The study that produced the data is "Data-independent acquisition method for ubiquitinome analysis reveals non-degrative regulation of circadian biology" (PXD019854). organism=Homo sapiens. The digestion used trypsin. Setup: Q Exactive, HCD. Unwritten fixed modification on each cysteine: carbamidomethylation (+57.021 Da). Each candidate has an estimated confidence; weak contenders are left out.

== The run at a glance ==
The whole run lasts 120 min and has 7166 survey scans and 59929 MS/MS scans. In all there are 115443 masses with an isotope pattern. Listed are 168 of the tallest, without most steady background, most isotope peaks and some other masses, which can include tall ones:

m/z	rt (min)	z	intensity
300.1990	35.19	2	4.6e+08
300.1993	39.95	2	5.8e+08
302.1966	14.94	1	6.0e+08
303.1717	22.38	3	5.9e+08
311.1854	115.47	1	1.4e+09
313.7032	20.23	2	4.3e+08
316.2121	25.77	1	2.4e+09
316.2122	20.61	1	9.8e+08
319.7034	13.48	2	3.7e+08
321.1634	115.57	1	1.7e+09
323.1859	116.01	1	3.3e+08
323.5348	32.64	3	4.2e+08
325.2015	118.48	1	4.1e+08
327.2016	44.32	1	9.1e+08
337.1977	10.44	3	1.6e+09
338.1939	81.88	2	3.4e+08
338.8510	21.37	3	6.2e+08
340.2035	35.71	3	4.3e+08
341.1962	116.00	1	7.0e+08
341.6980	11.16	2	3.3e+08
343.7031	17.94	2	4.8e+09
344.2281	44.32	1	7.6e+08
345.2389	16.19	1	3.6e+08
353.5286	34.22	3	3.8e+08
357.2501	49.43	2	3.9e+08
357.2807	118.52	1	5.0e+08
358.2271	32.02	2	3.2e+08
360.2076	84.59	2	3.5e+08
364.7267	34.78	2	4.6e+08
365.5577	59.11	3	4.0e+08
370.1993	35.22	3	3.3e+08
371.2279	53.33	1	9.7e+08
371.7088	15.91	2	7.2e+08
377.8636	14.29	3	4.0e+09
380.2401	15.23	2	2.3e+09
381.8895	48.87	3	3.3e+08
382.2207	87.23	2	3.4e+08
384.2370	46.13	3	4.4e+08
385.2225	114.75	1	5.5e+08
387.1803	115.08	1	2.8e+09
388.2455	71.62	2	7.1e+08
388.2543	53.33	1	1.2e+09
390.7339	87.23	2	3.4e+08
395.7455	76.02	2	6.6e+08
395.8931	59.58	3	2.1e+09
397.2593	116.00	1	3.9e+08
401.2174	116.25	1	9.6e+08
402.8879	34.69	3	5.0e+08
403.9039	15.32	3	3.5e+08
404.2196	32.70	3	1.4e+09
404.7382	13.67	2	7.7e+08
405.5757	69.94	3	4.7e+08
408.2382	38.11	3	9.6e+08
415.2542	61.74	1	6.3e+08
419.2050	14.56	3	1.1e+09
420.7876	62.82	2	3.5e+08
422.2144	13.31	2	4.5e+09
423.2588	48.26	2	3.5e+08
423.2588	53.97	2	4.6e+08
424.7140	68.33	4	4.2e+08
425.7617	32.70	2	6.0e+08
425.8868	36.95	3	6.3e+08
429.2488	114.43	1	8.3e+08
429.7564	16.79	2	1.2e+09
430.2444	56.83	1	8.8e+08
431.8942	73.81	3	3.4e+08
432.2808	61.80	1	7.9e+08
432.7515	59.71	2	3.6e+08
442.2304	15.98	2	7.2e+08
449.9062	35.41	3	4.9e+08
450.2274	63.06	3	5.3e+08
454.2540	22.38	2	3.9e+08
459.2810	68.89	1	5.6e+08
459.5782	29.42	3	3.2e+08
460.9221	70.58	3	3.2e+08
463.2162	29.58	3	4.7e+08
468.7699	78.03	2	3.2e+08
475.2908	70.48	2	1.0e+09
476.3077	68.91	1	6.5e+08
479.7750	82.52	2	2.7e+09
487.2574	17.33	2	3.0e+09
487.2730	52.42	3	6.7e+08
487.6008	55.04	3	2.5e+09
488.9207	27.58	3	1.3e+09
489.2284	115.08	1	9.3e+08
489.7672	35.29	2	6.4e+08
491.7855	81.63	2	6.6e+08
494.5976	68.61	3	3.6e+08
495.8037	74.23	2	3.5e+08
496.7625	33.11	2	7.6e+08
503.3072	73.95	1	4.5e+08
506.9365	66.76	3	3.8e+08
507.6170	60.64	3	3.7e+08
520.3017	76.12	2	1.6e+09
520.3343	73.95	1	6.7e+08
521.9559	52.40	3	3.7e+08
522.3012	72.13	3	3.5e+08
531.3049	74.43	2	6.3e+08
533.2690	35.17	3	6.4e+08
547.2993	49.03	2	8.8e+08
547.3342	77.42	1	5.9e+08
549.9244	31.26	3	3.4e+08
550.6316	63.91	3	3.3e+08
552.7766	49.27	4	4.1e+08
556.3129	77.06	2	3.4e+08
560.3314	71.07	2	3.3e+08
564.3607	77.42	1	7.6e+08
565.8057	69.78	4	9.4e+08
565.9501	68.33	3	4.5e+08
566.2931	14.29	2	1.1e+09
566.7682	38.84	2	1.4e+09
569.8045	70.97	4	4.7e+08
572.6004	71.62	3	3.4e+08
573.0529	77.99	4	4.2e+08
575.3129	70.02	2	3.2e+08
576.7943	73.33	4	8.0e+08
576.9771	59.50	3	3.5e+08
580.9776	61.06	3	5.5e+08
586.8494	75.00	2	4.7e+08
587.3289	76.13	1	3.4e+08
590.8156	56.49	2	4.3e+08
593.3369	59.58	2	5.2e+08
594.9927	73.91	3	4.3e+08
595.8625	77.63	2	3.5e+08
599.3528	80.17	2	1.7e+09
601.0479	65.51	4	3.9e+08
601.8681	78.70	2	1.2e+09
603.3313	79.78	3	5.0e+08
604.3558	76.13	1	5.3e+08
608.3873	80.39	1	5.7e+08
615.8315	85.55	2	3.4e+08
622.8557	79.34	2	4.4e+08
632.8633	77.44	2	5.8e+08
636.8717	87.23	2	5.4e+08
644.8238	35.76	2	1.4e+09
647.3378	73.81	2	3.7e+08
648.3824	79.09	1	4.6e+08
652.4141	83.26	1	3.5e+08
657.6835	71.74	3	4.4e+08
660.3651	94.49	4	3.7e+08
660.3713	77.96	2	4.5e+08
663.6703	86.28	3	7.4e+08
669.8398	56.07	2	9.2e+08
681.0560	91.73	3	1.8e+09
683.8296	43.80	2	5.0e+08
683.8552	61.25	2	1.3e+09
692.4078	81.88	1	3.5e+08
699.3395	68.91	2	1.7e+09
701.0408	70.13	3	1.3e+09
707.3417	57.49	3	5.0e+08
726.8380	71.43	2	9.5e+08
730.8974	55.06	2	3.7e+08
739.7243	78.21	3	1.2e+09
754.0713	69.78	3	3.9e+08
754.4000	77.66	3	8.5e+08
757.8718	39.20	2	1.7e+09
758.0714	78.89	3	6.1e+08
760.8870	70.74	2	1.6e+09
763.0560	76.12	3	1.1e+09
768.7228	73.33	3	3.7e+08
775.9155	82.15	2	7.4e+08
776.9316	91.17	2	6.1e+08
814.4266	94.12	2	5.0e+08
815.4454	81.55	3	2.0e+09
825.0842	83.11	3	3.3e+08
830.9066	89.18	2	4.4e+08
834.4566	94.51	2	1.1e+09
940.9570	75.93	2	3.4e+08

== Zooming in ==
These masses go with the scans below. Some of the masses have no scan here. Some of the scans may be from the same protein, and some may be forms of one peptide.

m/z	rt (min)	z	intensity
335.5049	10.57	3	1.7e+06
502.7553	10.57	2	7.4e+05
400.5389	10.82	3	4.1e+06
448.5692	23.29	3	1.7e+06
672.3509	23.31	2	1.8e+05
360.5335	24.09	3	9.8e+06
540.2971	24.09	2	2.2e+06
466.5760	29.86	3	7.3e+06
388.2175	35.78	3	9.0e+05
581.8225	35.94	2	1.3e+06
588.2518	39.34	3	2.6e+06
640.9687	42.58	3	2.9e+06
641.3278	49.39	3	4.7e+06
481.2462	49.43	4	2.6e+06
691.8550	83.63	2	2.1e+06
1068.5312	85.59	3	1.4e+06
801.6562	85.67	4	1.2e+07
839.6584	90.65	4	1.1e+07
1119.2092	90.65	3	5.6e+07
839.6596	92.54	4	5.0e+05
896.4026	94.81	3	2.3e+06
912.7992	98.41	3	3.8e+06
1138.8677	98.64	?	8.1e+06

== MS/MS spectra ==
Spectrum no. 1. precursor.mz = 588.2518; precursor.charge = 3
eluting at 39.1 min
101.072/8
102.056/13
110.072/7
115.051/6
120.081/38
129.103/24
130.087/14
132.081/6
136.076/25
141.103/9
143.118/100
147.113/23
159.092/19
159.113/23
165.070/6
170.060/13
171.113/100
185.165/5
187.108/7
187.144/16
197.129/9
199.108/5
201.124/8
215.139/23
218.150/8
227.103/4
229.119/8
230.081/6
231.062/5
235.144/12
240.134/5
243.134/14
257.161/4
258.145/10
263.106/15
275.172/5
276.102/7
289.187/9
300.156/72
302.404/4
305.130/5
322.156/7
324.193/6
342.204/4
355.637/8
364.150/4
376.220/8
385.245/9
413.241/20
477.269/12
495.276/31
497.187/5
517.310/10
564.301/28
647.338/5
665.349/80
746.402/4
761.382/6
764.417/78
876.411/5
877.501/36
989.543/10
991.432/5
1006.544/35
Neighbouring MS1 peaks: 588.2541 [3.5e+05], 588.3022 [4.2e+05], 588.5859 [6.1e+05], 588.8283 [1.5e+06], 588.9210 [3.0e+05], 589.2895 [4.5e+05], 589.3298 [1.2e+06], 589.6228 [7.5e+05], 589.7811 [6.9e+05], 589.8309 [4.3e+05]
Ions assigned: 101.07 [imm. Q]; 102.06 [imm. E]; 120.08 [imm. F]; 129.10 [y1-H2O]; 130.09 [y1-NH3]; 136.08 [imm. Y]; 147.11 [y1]; 159.09 [imm. W]; 257.16 [y2-H2O]; 258.15 [y2-NH3]; 275.17 [y2]; 322.16 [a2]; 497.19 [b3]; 517.31 [y3]; 761.38 [y5]; 876.41 [y6]; 991.43 [y7]
Best candidate: WYM[Oxidation]QFDDDEK[GG]QK [99%]

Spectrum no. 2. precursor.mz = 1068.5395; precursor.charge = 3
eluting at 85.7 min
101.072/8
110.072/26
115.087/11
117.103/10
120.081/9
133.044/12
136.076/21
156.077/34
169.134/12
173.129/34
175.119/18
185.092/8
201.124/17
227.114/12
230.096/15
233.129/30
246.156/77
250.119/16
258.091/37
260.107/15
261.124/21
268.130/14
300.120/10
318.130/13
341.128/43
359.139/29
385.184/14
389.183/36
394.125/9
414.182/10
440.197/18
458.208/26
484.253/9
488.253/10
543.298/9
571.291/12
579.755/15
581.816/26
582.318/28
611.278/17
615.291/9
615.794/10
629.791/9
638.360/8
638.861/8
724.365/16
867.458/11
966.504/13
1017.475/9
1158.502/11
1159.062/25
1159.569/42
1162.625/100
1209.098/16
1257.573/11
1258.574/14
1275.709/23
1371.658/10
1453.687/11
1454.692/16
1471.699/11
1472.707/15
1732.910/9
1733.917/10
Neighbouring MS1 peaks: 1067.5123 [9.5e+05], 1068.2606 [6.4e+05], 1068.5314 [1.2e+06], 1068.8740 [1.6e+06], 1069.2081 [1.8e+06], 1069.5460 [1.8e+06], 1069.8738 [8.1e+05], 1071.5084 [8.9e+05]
Ions assigned: 110.07 [imm. H]; 120.08 [imm. F]; 133.04 [imm. C(cam)]; 136.08 [imm. Y]; 175.12 [y1]; 246.16 [y2]; 260.11 [b2]; 341.13 [int(TPC-H2O)]; 359.14 [int(TPC)]; 414.18 [int(EHF)]; 458.21 [int(PCTV)]; 571.29 [int(PCTVL)]; 579.76 [b10 2+]; 581.82 [y9 2+]; 582.32 [y9 2+ isotope]; 611.28 [y5]; 638.36 [y10 2+]; 638.86 [y10 2+ isotope]; 724.37 [y6]; 966.50 [y7]; 1158.50 [b10]; 1162.63 [y9]; 1257.57 [b11]; 1258.57 [b11 isotope]; 1275.71 [y10]; 1453.69 [b13-H2O]; 1454.69 [b13-H2O isotope]; 1471.70 [b13]; 1472.71 [b13 isotope]; 1732.91 [y14]; 1733.92 [y14 isotope]
Best candidate: VCSLNEHFGNVLTPCTVLPVK[GG]LYSDAR [90%]

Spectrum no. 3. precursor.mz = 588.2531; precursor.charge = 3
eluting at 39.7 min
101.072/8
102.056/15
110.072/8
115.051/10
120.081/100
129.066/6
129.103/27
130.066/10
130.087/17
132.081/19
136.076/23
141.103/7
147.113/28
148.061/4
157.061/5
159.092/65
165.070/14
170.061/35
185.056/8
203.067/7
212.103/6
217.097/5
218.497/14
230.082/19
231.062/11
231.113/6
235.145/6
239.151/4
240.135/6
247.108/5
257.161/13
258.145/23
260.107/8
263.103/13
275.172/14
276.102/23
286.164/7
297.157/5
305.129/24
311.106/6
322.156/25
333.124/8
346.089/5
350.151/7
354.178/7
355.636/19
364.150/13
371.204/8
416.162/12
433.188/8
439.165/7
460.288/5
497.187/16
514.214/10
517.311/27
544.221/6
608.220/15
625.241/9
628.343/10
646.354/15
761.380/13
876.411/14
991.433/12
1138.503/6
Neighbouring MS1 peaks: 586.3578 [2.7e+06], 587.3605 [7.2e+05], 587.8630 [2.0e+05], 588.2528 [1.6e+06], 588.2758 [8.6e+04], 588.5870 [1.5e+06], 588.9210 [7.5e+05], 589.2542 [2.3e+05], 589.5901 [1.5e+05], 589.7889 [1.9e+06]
The same precursor as scan 1. Recurring here: scan 1's b3, y1, y2, y3, y5, y6 and y7.
Ions assigned: 101.07 [imm. Q]; 102.06 [imm. E]; 120.08 [imm. F]; 129.10 [y1-H2O]; 130.09 [y1-NH3]; 136.08 [imm. Y]; 147.11 [y1]; 159.09 [imm. W]; 203.07 [int(DD-CO)]; 231.06 [int(DD)]; 257.16 [y2-H2O]; 258.15 [y2-NH3]; 263.10 [int(FD)]; 275.17 [y2]; 276.10 [int(M[Oxidation]Q)]; 311.11 [int(YM[Oxidation])]; 322.16 [a2]; 346.09 [int(DDD)]; 350.15 [b2]; 371.20 [int(K[GG]Q)]; 433.19 [b3-CH4SO]; 439.17 [int(YM[Oxidation]Q)]; 497.19 [b3]; 517.31 [y3]; 608.22 [b4-NH3]; 625.24 [b4]; 628.34 [y4-H2O]; 646.35 [y4]; 761.38 [y5]; 876.41 [y6]; 991.43 [y7]; 1138.50 [y8]
Best candidate: WYM[Oxidation]QFDDDEK[GG]QK [99%]

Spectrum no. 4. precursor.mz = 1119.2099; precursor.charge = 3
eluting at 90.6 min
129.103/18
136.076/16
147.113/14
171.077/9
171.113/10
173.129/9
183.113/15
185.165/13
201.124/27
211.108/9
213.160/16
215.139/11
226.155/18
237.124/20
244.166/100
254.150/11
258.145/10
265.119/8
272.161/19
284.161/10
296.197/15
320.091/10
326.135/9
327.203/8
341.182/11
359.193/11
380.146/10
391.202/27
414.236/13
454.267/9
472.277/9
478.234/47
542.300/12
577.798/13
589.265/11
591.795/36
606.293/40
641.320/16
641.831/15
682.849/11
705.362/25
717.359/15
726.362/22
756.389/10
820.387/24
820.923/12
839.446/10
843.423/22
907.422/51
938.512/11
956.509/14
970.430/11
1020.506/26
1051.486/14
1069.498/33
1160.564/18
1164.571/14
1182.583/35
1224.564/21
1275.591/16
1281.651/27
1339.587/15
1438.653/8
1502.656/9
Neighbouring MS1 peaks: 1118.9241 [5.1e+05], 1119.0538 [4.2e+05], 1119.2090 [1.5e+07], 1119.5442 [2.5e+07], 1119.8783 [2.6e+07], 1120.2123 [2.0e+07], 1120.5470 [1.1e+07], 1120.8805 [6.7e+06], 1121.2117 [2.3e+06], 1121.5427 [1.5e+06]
Ions assigned: 129.10 [y1-H2O]; 136.08 [imm. Y]; 147.11 [y1]; 171.11 [int(LG)]; 185.17 [int(VL-CO)]; 201.12 [a2]; 211.11 [b2-H2O]; 213.16 [int(VL)]; 215.14 [int(LT)]; 226.16 [y2-H2O]; 237.12 [int(TY-CO)]; 244.17 [y2]; 254.15 [int(GLT-H2O)]; 258.15 [int(SLG)]; 265.12 [int(TY)]; 272.16 [int(GLT)]; 320.09 [int(DGM[Oxidation])]; 326.14 [b3-H2O]; 327.20 [y3-CH4SO]; 359.19 [int(TSLG)]; 380.15 [int(TYD)]; 391.20 [y3]; 414.24 [y4-CH4SO]; 478.23 [y4]; 589.27 [y5-NH3]; 591.80 [b11 2+]; 606.29 [y5]; 682.85 [b13-H2O 2+]; 705.36 [y6]; 726.36 [b14-H2O 2+]; 756.39 [y7-CH4SO]; 820.39 [y7]; 843.42 [y8-CH4SO]; 907.42 [y8]; 956.51 [y9-CH4SO]; 970.43 [b9]; 1020.51 [y9]; 1051.49 [b10-H2O]; 1069.50 [b10]; 1160.56 [y11-CH4SO]; 1164.57 [b11-H2O]; 1182.58 [b11]; 1224.56 [y11]; 1275.59 [y12-CH4SO]; 1281.65 [b12]; 1339.59 [y12]; 1438.65 [y13-CH4SO]; 1502.66 [y13]
Best candidate: EVDPTGHSFVLVTSLGLTYDGM[Oxidation]LSDVQSM[Oxidation]PK [99%]

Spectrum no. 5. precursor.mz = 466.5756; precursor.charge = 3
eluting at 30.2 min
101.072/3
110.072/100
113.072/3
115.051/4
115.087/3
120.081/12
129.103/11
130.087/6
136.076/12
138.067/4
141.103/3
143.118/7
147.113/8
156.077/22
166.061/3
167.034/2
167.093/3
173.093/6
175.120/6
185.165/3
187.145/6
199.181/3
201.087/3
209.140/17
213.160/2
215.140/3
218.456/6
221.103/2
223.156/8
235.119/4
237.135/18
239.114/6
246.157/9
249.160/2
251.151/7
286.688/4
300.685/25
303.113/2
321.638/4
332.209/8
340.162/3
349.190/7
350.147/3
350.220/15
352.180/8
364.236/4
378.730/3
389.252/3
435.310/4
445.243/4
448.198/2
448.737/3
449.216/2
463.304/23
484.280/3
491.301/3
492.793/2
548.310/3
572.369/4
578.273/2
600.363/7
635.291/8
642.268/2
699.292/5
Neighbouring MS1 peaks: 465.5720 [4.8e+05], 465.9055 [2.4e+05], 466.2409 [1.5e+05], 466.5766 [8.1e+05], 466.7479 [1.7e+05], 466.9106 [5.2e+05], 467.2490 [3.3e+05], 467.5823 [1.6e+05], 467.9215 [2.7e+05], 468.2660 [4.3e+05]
Ions assigned: 101.07 [imm. Q]; 110.07 [imm. H]; 138.07 [y1-H2O]; 156.08 [y1]; 185.17 [int(VI-CO)]; 209.14 [a2]; 213.16 [int(VI)]; 223.16 [int(IH-CO)]; 237.14 [b2]; 239.11 [y2-CH4SO]; 251.15 [int(IH)]; 300.69 [b5 2+]; 303.11 [y2]; 321.64 [y5 2+]; 332.21 [b3-H2O]; 340.16 [int(PNQ)]; 350.15 [y6 2+]; 350.22 [b3]; 364.24 [int(IIH)]; 378.73 [b7 2+]; 435.31 [a4]; 445.24 [precursor-CH4SO 3+]; 463.30 [b4]; 484.28 [b9 2+]; 548.31 [b10 2+]; 572.37 [a5]; 578.27 [y5-CH4SO]; 600.36 [b5]; 635.29 [y6-CH4SO]; 642.27 [y5]; 699.29 [y6]
Best candidate: HVIIHVGPNQM[Oxidation]H [99%]

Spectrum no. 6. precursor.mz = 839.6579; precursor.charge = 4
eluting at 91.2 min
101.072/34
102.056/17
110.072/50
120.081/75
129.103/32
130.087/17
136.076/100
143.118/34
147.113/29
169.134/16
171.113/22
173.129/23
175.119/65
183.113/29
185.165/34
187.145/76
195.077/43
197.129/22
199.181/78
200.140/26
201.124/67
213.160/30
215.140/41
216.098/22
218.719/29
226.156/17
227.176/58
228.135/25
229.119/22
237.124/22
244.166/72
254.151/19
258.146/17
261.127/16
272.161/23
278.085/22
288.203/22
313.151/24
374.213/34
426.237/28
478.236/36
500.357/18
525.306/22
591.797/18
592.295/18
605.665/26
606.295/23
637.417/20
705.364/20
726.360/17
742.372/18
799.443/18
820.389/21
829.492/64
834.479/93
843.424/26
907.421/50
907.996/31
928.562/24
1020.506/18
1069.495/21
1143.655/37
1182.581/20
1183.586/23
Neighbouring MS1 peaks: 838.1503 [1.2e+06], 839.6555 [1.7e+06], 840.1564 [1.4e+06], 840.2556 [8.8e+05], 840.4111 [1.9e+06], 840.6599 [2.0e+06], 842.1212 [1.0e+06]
Same neutral mass as scan 4, in a different charge state. The peaks in common include that scan's y1, y2, y4, y5, y6, y7, y8 and y9.
Ions assigned: 101.07 [imm. Q]; 102.06 [a1]; 110.07 [imm. H]; 120.08 [imm. F]; 129.10 [y1-H2O]; 130.09 [y1-NH3]; 136.08 [imm. Y]; 147.11 [y1]; 201.12 [a2]; 226.16 [y2-H2O]; 229.12 [b2]; 244.17 [y2]; 254.15 [int(GLT-H2O)]; 258.15 [int(SLG)]; 272.16 [int(GLT)]; 478.24 [y4]; 591.80 [b11 2+]; 592.30 [b11 2+ isotope]; 606.30 [y5]; 705.36 [y6]; 726.36 [b14-H2O 2+]; 820.39 [y7]; 843.42 [y8-CH4SO]; 907.42 [y8]; 1020.51 [y9]; 1069.50 [b10]; 1182.58 [b11]; 1183.59 [b11 isotope]
Best candidate: EVDPTGHSFVLVTSLGLTYDGM[Oxidation]LSDVQSM[Oxidation]PK [90%]

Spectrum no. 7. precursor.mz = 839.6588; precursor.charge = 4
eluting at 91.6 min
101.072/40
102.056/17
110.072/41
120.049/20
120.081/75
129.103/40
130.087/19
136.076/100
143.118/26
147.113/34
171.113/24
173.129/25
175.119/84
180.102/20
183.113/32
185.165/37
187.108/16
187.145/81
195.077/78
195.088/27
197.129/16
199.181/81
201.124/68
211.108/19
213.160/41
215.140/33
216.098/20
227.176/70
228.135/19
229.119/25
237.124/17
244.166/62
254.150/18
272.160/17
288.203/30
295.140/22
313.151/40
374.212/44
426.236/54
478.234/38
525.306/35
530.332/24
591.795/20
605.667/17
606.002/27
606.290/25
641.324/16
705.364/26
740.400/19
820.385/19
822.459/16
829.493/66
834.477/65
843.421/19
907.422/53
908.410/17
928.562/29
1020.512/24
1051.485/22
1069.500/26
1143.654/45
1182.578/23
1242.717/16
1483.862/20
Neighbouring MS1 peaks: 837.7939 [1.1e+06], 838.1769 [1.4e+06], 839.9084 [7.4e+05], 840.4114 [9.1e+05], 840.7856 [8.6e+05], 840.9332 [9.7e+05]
The same neutral mass as scan 4, in a different charge state. Recurring here: scan 4's y1, y2, y4, y5, y6, y7, y8 and y9.
Ions assigned: 101.07 [imm. Q]; 102.06 [a1]; 110.07 [imm. H]; 120.08 [imm. F]; 129.10 [y1-H2O]; 130.09 [y1-NH3]; 136.08 [imm. Y]; 147.11 [y1]; 201.12 [a2]; 211.11 [b2-H2O]; 229.12 [b2]; 244.17 [y2]; 254.15 [int(GLT-H2O)]; 272.16 [int(GLT)]; 295.14 [y5-NH3 2+]; 478.23 [y4]; 591.80 [b11 2+]; 606.29 [y5]; 641.32 [b12 2+]; 705.36 [y6]; 820.39 [y7]; 843.42 [y8-CH4SO]; 907.42 [y8]; 1020.51 [y9]; 1051.49 [b10-H2O]; 1069.50 [b10]; 1182.58 [b11]
Best candidate: EVDPTGHSFVLVTSLGLTYDGM[Oxidation]LSDVQSM[Oxidation]PK [90%]

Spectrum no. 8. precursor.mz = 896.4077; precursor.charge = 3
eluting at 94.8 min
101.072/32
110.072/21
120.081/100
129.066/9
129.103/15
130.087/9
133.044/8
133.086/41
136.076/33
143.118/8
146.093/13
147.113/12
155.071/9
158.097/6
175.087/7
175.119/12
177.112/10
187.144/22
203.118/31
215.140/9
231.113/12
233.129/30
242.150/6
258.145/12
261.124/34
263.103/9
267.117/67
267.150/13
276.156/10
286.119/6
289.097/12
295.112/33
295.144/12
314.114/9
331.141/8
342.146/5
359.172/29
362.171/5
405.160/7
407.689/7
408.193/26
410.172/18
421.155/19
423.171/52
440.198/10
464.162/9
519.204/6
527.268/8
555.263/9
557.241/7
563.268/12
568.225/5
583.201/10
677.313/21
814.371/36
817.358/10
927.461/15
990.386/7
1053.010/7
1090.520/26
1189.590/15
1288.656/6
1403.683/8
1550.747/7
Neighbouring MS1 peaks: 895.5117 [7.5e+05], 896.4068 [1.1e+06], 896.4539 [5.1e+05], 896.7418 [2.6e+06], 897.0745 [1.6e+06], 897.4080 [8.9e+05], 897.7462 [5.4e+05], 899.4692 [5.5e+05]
Ions assigned: 101.07 [imm. Q]; 110.07 [imm. H]; 120.08 [imm. F]; 129.10 [y1-H2O]; 130.09 [y1-NH3]; 133.04 [imm. C(cam)]; 136.08 [imm. Y]; 147.11 [y1]; 231.11 [b2-CH4SO]; 233.13 [int(PY-CO)]; 258.15 [y2-H2O]; 261.12 [int(PY)]; 263.10 [int(FD)]; 267.12 [a2]; 267.15 [int(FF-CO)]; 276.16 [y2]; 289.10 [int(QC)]; 295.11 [b2]; 295.14 [int(FF)]; 359.17 [b3-CH4SO]; 362.17 [int(FDV)]; 405.16 [b3-H2O]; 407.69 [y7 2+]; 408.19 [int(PYF)]; 410.17 [int(FFD)]; 421.16 [int(CPY)]; 423.17 [b3]; 519.20 [b4-CH4SO]; 555.26 [int(PYFF)]; 557.24 [int(FFFD)]; 563.27 [y5]; 568.23 [int(CPYF)]; 583.20 [b4]; 677.31 [y6]; 814.37 [y7]; 817.36 [int(PYFFFD)]; 927.46 [y8]; 990.39 [b7]; 1053.01 [y17 2+]; 1090.52 [y9]; 1189.59 [y10]; 1288.66 [y11]; 1403.68 [y12]; 1550.75 [y13]
Best candidate: M[Oxidation]FQCPYFFFDVVYIHNGTEEK [99%]

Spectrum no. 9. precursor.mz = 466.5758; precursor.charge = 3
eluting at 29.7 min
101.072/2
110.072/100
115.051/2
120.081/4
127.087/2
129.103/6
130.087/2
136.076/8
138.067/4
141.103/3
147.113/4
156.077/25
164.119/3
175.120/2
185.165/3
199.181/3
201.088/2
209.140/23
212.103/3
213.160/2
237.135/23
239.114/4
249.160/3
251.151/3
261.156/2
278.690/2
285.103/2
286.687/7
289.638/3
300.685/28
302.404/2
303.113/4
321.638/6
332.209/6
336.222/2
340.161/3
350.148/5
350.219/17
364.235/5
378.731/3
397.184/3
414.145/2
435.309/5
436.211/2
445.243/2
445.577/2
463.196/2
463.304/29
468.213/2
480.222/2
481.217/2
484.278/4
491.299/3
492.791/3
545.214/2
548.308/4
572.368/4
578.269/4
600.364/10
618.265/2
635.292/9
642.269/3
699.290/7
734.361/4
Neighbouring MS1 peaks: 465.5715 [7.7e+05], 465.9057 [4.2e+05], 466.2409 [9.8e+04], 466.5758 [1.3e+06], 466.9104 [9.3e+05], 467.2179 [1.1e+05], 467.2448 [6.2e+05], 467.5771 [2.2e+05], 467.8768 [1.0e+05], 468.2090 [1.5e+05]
Same precursor as scan 5. Recurring here: scan 5's b9 2+, b10 2+, y1, y2, y5, y5 2+, y6 and y6 2+.
Ions assigned: 101.07 [imm. Q]; 110.07 [imm. H]; 138.07 [y1-H2O]; 156.08 [y1]; 185.17 [int(VI-CO)]; 209.14 [a2]; 212.10 [int(PN)]; 213.16 [int(VI)]; 237.14 [b2]; 239.11 [y2-CH4SO]; 251.15 [int(IH)]; 285.10 [y2-H2O]; 289.64 [y5-CH4SO 2+]; 300.69 [b5 2+]; 303.11 [y2]; 321.64 [y5 2+]; 332.21 [b3-H2O]; 340.16 [int(PNQ)]; 350.15 [y6 2+]; 350.22 [b3]; 364.24 [int(IIH)]; 378.73 [b7 2+]; 397.18 [int(GPNQ)]; 414.15 [y3-NH3]; 435.31 [a4]; 436.21 [y8-CH4SO 2+]; 445.24 [precursor-CH4SO 3+]; 445.58 [precursor-CH4SO 3+ isotope]; 463.30 [b4]; 468.21 [y8 2+]; 481.22 [y4-CH4SO]; 484.28 [b9 2+]; 545.21 [y4]; 548.31 [b10 2+]; 572.37 [a5]; 578.27 [y5-CH4SO]; 600.36 [b5]; 635.29 [y6-CH4SO]; 642.27 [y5]; 699.29 [y6]; 734.36 [y7-CH4SO]
Best candidate: HVIIHVGPNQM[Oxidation]H [99%]

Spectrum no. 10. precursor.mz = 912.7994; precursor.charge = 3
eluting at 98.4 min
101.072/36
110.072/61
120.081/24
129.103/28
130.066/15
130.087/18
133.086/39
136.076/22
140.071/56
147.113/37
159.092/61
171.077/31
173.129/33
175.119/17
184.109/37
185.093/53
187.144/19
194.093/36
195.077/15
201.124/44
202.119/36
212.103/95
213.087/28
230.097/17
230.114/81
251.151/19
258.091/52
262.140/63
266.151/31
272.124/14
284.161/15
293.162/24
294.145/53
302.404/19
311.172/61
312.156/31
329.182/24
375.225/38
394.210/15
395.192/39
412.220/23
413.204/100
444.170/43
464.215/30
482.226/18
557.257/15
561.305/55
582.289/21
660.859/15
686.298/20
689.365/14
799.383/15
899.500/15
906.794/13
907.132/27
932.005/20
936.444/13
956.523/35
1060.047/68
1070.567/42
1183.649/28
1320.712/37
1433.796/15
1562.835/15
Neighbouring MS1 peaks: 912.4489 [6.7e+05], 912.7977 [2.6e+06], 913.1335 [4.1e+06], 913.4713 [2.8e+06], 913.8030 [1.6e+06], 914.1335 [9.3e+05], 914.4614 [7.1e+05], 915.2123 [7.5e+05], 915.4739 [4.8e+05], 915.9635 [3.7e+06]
Ions assigned: 101.07 [a1]; 110.07 [imm. H]; 129.10 [y1-H2O]; 130.09 [y1-NH3]; 147.11 [y1]; 159.09 [imm. W]; 173.13 [int(TV-CO)]; 201.12 [int(TV)]; 202.12 [a2]; 212.10 [b2-H2O]; 213.09 [b2-NH3]; 230.10 [int(PC-CO)]; 230.11 [b2]; 251.15 [int(LH)]; 258.09 [int(PC)]; 262.14 [y2]; 311.17 [b3-H2O]; 312.16 [b3-NH3]; 329.18 [b3]; 375.23 [y3]; 412.22 [b4-H2O]; 413.20 [b4-NH3]; 444.17 [int(PCW)]; 557.26 [int(PCWI)]; 561.31 [y4]; 660.86 [y11 2+]; 686.30 [int(PCWIE)]; 689.37 [y5]; 799.38 [int(PCWIEL)]; 899.50 [y7]; 906.79 [precursor-H2O 3+]; 907.13 [precursor-NH3 3+]; 956.52 [y8]; 1060.05 [y17 2+]; 1070.57 [y9]; 1183.65 [y10]; 1320.71 [y11]; 1433.80 [y12]; 1562.84 [y13]
Best candidate: QTVTSTPCWIELHLNGPLQWLDK [99%]

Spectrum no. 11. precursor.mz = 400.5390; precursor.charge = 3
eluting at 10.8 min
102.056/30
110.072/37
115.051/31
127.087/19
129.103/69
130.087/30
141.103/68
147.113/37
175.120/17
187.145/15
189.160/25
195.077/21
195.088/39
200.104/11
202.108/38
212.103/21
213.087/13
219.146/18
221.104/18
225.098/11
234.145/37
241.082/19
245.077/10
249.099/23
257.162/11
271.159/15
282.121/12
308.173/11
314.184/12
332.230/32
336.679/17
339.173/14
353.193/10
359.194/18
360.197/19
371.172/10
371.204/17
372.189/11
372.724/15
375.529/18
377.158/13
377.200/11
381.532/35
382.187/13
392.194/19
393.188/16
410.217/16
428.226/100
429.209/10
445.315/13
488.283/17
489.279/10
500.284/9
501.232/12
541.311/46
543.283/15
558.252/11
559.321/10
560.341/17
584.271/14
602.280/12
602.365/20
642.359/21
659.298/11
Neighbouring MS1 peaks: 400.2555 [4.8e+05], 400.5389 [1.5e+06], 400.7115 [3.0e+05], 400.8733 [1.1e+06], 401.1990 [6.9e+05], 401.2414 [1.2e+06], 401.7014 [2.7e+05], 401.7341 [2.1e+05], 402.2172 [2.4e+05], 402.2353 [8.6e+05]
Ions assigned: 102.06 [imm. E]; 110.07 [imm. H]; 129.10 [y1-H2O]; 130.09 [y1-NH3]; 147.11 [y1]; 234.15 [y2]; 271.16 [y5 2+]; 282.12 [int(GHS)]; 308.17 [int(LGH)]; 314.18 [b2]; 353.19 [y3-H2O]; 371.20 [y3]; 377.20 [y7-H2O 2+]; 410.22 [y4-H2O]; 428.23 [y4]; 429.21 [b3]; 541.31 [y5]; 558.25 [b4]; 642.36 [y6]; 659.30 [b5]
Best candidate: K[GG]ADETLGHSK [99%]

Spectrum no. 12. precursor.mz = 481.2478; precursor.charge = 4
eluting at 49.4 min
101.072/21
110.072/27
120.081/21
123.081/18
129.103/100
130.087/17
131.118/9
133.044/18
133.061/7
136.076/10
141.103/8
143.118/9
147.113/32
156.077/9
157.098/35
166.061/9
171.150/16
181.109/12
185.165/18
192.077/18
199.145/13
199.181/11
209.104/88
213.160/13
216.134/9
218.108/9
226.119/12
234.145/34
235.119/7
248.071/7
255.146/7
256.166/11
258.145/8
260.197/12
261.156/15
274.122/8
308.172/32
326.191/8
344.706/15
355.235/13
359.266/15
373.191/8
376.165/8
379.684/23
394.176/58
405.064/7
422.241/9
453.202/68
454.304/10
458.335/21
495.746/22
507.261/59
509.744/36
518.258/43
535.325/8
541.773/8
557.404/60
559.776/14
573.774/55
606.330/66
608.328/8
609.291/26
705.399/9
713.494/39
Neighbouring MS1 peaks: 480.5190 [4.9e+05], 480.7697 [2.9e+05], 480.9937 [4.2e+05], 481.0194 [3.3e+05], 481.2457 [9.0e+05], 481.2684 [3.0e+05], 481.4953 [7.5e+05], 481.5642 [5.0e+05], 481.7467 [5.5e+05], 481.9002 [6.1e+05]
Ions assigned: 101.07 [imm. Q]; 110.07 [imm. H]; 129.10 [y1-H2O]; 130.09 [y1-NH3]; 133.04 [imm. C(cam)]; 147.11 [y1]; 171.15 [int(VV-CO)]; 181.11 [a2]; 185.17 [int(VL-CO)]; 199.15 [int(VV)]; 209.10 [b2]; 213.16 [int(VL)]; 216.13 [y2-H2O]; 234.15 [y2]; 235.12 [int(PH)]; 248.07 [int(CS)]; 274.12 [int(LC)]; 308.17 [b3]; 373.19 [int(VLC)]; 376.17 [y3-H2O]; 379.68 [b7 2+]; 394.18 [y3]; 453.20 [b8 2+]; 507.26 [y4]; 509.74 [b9 2+]; 573.77 [b10 2+]; 606.33 [y5]; 609.29 [b11 2+]; 705.40 [y6]
Best candidate: AHVSPHEM[Oxidation]LQAVVLCSK [99%]

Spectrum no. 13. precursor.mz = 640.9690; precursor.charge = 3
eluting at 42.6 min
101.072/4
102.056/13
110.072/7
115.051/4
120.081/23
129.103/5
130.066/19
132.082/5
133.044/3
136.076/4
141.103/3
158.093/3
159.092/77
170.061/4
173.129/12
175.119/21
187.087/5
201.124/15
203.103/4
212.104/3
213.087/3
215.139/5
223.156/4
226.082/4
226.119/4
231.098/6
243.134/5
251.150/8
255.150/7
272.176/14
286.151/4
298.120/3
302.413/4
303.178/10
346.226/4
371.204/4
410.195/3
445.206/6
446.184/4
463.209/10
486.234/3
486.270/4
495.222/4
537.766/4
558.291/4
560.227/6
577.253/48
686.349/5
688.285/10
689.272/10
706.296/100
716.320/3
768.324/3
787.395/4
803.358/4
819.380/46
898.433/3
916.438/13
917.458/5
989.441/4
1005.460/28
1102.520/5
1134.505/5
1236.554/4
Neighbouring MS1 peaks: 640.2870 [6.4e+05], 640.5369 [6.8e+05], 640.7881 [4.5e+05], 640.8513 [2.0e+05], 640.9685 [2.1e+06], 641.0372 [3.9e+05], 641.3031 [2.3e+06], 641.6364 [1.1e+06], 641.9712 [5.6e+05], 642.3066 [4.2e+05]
Ions assigned: 101.07 [imm. Q]; 102.06 [imm. E]; 133.04 [imm. C(cam)]; 158.09 [y1-NH3]; 159.09 [imm. W]; 173.13 [a2]; 175.12 [y1]; 201.12 [b2]; 203.10 [int(TE-CO)]; 213.09 [int(TE-H2O)]; 215.14 [int(IE-CO)]; 231.10 [int(TE)]; 243.13 [int(IE)]; 286.15 [y2-NH3]; 303.18 [y2]; 371.20 [int(K[GG]Q)]; 410.20 [y6 2+]; 445.21 [int(SDK[GG])]; 446.18 [y3-NH3]; 463.21 [y3]; 486.23 [int(DK[GG]Q)]; 558.29 [b4]; 560.23 [y4-NH3]; 577.25 [y4]; 686.35 [b5]; 688.29 [y5-H2O]; 689.27 [y5-NH3]; 706.30 [y5]; 787.40 [b6]; 819.38 [y6]; 898.43 [b7-H2O]; 916.44 [b7]; 1005.46 [y7]; 1102.52 [b8]; 1134.51 [y8]
Best candidate: ISDK[GG]QTEWIENCQR [99%]

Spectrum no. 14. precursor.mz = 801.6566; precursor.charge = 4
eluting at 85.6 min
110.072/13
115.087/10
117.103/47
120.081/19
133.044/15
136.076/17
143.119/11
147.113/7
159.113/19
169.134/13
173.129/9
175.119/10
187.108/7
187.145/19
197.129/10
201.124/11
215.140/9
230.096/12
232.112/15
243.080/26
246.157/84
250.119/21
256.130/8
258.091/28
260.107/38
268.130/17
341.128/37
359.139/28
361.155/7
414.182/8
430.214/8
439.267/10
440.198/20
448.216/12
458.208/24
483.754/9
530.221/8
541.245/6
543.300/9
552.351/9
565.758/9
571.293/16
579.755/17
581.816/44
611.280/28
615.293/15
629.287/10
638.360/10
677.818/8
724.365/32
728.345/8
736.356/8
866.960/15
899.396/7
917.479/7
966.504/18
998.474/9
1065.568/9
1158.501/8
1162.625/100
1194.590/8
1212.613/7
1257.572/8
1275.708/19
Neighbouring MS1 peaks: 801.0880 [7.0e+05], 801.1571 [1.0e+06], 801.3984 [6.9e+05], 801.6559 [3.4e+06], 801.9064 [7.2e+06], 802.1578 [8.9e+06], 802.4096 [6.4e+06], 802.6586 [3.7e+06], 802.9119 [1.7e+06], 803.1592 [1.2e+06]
The same neutral mass as scan 2, at another charge and at about the same time. Shared peaks include scan 2's y2, y5, y6, y7, y9, y9 2+, y10 and y10 2+.
Ions assigned: 110.07 [imm. H]; 120.08 [imm. F]; 133.04 [imm. C(cam)]; 136.08 [imm. Y]; 169.13 [int(PV-CO)]; 173.13 [int(SL-CO)]; 175.12 [y1]; 187.15 [int(LT-CO)]; 197.13 [int(PV)]; 201.12 [int(SL)]; 215.14 [int(LT)]; 230.10 [int(PC-CO)]; 232.11 [a2]; 246.16 [y2]; 258.09 [int(PC)]; 260.11 [b2]; 341.13 [int(TPC-H2O)]; 359.14 [int(TPC)]; 361.16 [int(CSL)]; 414.18 [int(EHF)]; 439.27 [int(PVK[GG])]; 448.22 [y4]; 458.21 [int(PCTV)]; 483.75 [y7 2+]; 552.35 [int(LPVK[GG])]; 571.29 [int(PCTVL)]; 579.76 [b10 2+]; 581.82 [y9 2+]; 611.28 [y5]; 629.29 [b11 2+]; 638.36 [y10 2+]; 724.37 [y6]; 736.36 [b13 2+]; 866.96 [y14 2+]; 917.48 [y15 2+]; 966.50 [y7]; 1065.57 [y8]; 1158.50 [b10]; 1162.63 [y9]; 1257.57 [b11]; 1275.71 [y10]
Best candidate: VCSLNEHFGNVLTPCTVLPVK[GG]LYSDAR [99%]

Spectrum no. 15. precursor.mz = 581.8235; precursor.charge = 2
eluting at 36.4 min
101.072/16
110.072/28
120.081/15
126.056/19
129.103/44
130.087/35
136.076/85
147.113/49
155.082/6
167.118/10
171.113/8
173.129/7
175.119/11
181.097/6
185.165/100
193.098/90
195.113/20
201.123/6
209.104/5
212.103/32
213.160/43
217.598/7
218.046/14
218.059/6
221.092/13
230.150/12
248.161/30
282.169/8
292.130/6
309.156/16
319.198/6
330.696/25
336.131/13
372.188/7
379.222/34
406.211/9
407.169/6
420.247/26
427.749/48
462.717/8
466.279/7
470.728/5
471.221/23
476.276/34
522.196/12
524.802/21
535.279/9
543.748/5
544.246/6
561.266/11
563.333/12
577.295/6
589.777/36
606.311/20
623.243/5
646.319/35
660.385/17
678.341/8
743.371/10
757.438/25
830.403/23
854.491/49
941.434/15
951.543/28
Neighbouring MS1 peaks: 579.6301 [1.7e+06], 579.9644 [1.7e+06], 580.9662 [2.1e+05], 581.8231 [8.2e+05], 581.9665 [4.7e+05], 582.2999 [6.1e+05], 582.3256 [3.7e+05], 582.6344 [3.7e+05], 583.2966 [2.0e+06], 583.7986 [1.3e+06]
Ions assigned: 175.12 [y1]; 212.10 [b3]; 309.16 [b4]; 330.70 [y6 2+]; 379.22 [y7 2+]; 406.21 [b5]; 427.75 [y8 2+]; 466.28 [y4]; 476.28 [y9 2+]; 524.80 [y10 2+]; 563.33 [y5]; 660.39 [y6]; 757.44 [y7]; 854.49 [y8]; 951.54 [y9]
Best candidate: GGPPPPPPPPPR [99%]

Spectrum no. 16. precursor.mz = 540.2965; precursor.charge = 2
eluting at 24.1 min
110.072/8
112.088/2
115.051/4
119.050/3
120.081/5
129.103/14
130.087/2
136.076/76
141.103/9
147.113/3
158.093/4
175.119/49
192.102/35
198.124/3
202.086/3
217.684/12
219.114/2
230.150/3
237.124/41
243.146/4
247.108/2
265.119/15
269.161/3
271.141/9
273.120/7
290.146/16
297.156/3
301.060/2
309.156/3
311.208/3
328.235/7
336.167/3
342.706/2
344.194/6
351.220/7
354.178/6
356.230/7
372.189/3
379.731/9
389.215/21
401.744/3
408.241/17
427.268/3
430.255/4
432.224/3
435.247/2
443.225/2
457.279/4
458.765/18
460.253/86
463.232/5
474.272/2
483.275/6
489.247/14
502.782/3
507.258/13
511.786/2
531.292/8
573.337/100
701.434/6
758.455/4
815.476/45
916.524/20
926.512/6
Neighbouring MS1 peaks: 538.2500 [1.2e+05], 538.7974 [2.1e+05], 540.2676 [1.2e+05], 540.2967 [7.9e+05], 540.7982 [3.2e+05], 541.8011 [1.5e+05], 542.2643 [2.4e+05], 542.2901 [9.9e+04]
Ions assigned: 112.09 [imm. R-NH3]; 136.08 [imm. Y]; 158.09 [y1-NH3]; 175.12 [y1]; 237.12 [a2]; 247.11 [b2-H2O]; 265.12 [b2]; 273.12 [y2-NH3]; 290.15 [y2]; 328.24 [int(K[GG]I-CO)]; 344.19 [int(TK[GG])]; 356.23 [int(K[GG]I)]; 372.19 [y3-NH3]; 389.22 [y3]; 408.24 [y6 2+]; 427.27 [int(K[GG]IA)]; 443.23 [y4-NH3]; 457.28 [int(TK[GG]I)]; 458.77 [y7 2+]; 460.25 [y4]; 489.25 [b3-H2O]; 507.26 [b3]; 531.29 [precursor-H2O 2+]; 573.34 [y5]; 815.48 [y6]; 916.52 [y7]
Best candidate: YTK[GG]IAVDR [99%]

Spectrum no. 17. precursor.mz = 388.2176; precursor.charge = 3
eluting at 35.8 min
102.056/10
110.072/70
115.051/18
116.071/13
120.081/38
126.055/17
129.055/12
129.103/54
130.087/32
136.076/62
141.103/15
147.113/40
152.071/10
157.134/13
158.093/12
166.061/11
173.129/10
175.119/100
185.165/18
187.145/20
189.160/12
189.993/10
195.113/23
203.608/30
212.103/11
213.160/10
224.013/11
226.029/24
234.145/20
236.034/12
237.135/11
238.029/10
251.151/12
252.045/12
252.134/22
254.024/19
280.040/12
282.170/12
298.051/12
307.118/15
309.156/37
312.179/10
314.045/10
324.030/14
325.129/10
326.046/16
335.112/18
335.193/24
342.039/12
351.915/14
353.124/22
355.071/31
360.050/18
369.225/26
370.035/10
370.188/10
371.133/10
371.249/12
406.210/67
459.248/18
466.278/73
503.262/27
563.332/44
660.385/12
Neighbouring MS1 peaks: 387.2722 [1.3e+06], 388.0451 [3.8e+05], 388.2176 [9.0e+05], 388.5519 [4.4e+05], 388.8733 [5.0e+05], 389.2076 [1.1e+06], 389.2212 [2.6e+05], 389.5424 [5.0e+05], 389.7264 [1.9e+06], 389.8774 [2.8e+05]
The same neutral mass as scan 15, in a different charge state. Shared peaks include that scan's b3, b4, b5, y1, y4, y5 and y6.
Ions assigned: 115.05 [b2]; 158.09 [y1-NH3]; 175.12 [y1]; 212.10 [b3]; 252.13 [int(GPP)]; 282.17 [y5 2+]; 309.16 [b4]; 369.23 [y3]; 406.21 [b5]; 466.28 [y4]; 503.26 [b6]; 563.33 [y5]; 660.39 [y6]
Best candidate: GGPPPPPPPPPR [99%]

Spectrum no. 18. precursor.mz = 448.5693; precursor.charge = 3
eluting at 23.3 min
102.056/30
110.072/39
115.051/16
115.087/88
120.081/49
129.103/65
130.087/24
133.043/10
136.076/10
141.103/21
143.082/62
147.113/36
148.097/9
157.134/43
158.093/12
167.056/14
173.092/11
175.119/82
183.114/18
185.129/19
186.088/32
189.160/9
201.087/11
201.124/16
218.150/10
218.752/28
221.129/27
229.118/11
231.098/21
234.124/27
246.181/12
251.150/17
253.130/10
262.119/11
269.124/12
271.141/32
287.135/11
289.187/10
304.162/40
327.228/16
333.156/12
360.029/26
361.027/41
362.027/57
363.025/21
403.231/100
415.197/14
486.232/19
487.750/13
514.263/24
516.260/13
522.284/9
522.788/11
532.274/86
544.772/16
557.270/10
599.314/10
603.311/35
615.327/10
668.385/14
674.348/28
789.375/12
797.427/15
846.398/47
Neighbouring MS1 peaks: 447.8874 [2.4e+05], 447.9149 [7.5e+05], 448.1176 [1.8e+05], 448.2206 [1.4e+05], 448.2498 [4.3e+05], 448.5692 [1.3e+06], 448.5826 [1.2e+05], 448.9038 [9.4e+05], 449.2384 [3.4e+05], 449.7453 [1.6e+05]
Ions assigned: 102.06 [imm. E]; 115.09 [a2]; 143.08 [b2]; 158.09 [y1-NH3]; 175.12 [y1]; 287.14 [y2-NH3]; 304.16 [y2]; 403.23 [y3]; 415.20 [int(K[GG]GD)]; 486.23 [int(K[GG]GDA)]; 514.26 [y4-H2O]; 532.27 [y4]; 544.77 [y9 2+]; 603.31 [y5]; 674.35 [y6]; 789.38 [y7]; 846.40 [y8]
Best candidate: AAIK[GG]GDAAEVER [99%]

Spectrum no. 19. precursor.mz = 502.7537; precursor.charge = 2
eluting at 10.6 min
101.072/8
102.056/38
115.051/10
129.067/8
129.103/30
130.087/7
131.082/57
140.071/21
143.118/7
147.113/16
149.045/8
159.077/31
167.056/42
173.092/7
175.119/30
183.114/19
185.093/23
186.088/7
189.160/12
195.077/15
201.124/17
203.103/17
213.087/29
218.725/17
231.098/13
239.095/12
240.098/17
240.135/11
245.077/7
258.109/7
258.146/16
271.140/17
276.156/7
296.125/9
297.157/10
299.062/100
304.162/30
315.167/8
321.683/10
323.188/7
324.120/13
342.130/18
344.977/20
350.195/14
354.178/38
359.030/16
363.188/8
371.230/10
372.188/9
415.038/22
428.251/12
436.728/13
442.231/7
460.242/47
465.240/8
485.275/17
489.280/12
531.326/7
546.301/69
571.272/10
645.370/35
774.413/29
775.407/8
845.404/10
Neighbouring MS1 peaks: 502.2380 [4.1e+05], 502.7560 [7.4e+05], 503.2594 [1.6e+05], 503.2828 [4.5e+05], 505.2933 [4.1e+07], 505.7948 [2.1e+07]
Ions assigned: 102.06 [a1]; 175.12 [y1]; 203.10 [a2]; 213.09 [b2-H2O]; 231.10 [b2]; 304.16 [y2]; 323.19 [y4 2+]; 342.13 [b3-H2O]; 546.30 [y3]; 645.37 [y4]; 774.41 [y5]
Best candidate: ETEVK[GG]ER [99%]

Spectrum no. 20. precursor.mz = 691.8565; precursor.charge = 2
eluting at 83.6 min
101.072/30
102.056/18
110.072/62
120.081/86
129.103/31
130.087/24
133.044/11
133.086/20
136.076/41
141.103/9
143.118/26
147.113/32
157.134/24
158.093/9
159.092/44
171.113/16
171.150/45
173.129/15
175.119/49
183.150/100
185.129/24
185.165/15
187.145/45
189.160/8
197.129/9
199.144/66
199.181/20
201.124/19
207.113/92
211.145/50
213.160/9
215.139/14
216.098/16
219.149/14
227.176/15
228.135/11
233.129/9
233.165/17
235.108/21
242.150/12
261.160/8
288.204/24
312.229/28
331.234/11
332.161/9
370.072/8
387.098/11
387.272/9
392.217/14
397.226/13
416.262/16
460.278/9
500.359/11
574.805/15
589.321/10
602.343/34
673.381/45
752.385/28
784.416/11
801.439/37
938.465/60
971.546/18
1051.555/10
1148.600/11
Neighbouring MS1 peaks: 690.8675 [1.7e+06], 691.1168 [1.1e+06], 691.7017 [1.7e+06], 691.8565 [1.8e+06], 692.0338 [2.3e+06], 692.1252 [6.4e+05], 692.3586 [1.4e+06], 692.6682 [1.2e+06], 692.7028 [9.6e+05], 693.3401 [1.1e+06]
Ions assigned: 102.06 [imm. E]; 120.08 [imm. F]; 129.10 [y1-H2O]; 130.09 [y1-NH3]; 136.08 [imm. Y]; 147.11 [y1]; 159.09 [imm. W]; 207.11 [a2]; 235.11 [b2]; 331.23 [y3]; 332.16 [b3]; 397.23 [int(PLW)]; 460.28 [y4]; 574.81 [y9 2+]; 589.32 [y5]; 752.39 [y6]; 938.47 [y7]; 1051.56 [y8]; 1148.60 [y9]
Best candidate: SFPLWYEEALK [99%]

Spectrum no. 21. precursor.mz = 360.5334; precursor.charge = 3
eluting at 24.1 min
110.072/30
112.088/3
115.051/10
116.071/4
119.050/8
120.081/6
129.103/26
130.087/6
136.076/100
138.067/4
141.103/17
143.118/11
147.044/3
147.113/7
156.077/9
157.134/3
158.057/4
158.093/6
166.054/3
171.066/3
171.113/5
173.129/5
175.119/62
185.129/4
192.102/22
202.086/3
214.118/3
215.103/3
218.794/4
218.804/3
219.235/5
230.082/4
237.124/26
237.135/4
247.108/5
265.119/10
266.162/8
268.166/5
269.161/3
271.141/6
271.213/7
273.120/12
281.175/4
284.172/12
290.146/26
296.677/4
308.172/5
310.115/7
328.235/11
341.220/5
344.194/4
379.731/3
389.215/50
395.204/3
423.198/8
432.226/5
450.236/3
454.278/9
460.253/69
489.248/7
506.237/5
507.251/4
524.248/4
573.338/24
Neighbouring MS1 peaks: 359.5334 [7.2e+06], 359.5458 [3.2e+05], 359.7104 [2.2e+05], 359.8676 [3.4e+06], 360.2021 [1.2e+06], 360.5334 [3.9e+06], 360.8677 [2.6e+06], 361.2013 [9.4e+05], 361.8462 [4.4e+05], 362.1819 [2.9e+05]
Same neutral mass as scan 16, at another charge and at about the same time. The peaks in common include that scan's b2, y1, y2, y3, y4 and y5.
Ions assigned: 112.09 [imm. R-NH3]; 136.08 [imm. Y]; 143.12 [int(AV-CO)]; 157.13 [int(IA-CO)]; 158.09 [y1-NH3]; 171.11 [int(AV)]; 175.12 [y1]; 185.13 [int(IA)]; 215.10 [int(VD)]; 237.12 [a2]; 247.11 [b2-H2O]; 265.12 [b2]; 273.12 [y2-NH3]; 290.15 [y2]; 344.19 [int(TK[GG])]; 389.22 [y3]; 460.25 [y4]; 489.25 [b3-H2O]; 573.34 [y5]
Best candidate: YTK[GG]IAVDR [99%]
Probable co-eluting peptide: HDGITVAVHK (3+), giving 147.11 [y1]; 284.17 [y2]; 310.12 [b3]; 423.20 [b4]; 454.28 [y4]; 524.25 [b5]

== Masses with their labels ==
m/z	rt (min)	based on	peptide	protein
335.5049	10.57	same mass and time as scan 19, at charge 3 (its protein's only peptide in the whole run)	ETEVK[GG]ER	HMG20A (rests on one peptide)
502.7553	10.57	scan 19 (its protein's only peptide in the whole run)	ETEVK[GG]ER	HMG20A (rests on one peptide)
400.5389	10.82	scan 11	K[GG]ADETLGHSK	TBC1D32
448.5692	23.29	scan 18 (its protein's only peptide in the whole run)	AAIK[GG]GDAAEVER	ANKRD18A (rests on one peptide)
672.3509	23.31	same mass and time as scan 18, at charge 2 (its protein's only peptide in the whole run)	AAIK[GG]GDAAEVER	ANKRD18A (rests on one peptide)
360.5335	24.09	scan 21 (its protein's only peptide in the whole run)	YTK[GG]IAVDR	SEMA3C (rests on one peptide)
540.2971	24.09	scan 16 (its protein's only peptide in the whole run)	YTK[GG]IAVDR	SEMA3C (rests on one peptide)
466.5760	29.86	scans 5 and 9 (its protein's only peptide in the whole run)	HVIIHVGPNQM[Oxidation]H	GXYLT2 (rests on one peptide)
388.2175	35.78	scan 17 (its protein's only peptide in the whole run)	GGPPPPPPPPPR	MLLT1 (rests on one peptide)
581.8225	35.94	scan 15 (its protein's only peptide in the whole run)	GGPPPPPPPPPR	MLLT1 (rests on one peptide)
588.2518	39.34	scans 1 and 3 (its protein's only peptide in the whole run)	WYM[Oxidation]QFDDDEK[GG]QK	AP2S1 (rests on one peptide)
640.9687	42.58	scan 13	ISDK[GG]QTEWIENCQR	TBC1D32
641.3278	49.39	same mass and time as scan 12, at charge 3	AHVSPHEM[Oxidation]LQAVVLCSK	USP39
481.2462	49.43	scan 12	AHVSPHEM[Oxidation]LQAVVLCSK	USP39
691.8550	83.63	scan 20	SFPLWYEEALK	MAGEA10
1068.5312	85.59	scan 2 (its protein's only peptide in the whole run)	VCSLNEHFGNVLTPCTVLPVK[GG]LYSDAR	PCNX4 (rests on one peptide)
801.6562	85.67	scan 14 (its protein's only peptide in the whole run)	VCSLNEHFGNVLTPCTVLPVK[GG]LYSDAR	PCNX4 (rests on one peptide)
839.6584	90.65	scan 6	EVDPTGHSFVLVTSLGLTYDGM[Oxidation]LSDVQSM[Oxidation]PK	MAGEA10
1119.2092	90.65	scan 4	EVDPTGHSFVLVTSLGLTYDGM[Oxidation]LSDVQSM[Oxidation]PK	MAGEA10
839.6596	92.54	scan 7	EVDPTGHSFVLVTSLGLTYDGM[Oxidation]LSDVQSM[Oxidation]PK	MAGEA10
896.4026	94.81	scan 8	M[Oxidation]FQCPYFFFDVVYIHNGTEEK	BABAM1
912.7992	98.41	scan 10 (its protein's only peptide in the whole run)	QTVTSTPCWIELHLNGPLQWLDK	SMAD2 (or a close relative) (rests on one peptide)
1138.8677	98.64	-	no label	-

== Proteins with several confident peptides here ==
- Scans 4, 6, 7 and 20: 2 peptides of Melanoma-associated antigen 10 (MAGEA10, P43363). These scans cover residues 193-223 and 325-335 of its 369 residues.
- Scans 11 and 13: 2 peptides of Protein broad-minded (TBC1D32, Q96NH3). These scans cover residues 399-408 and 937-950 of its 1257 residues.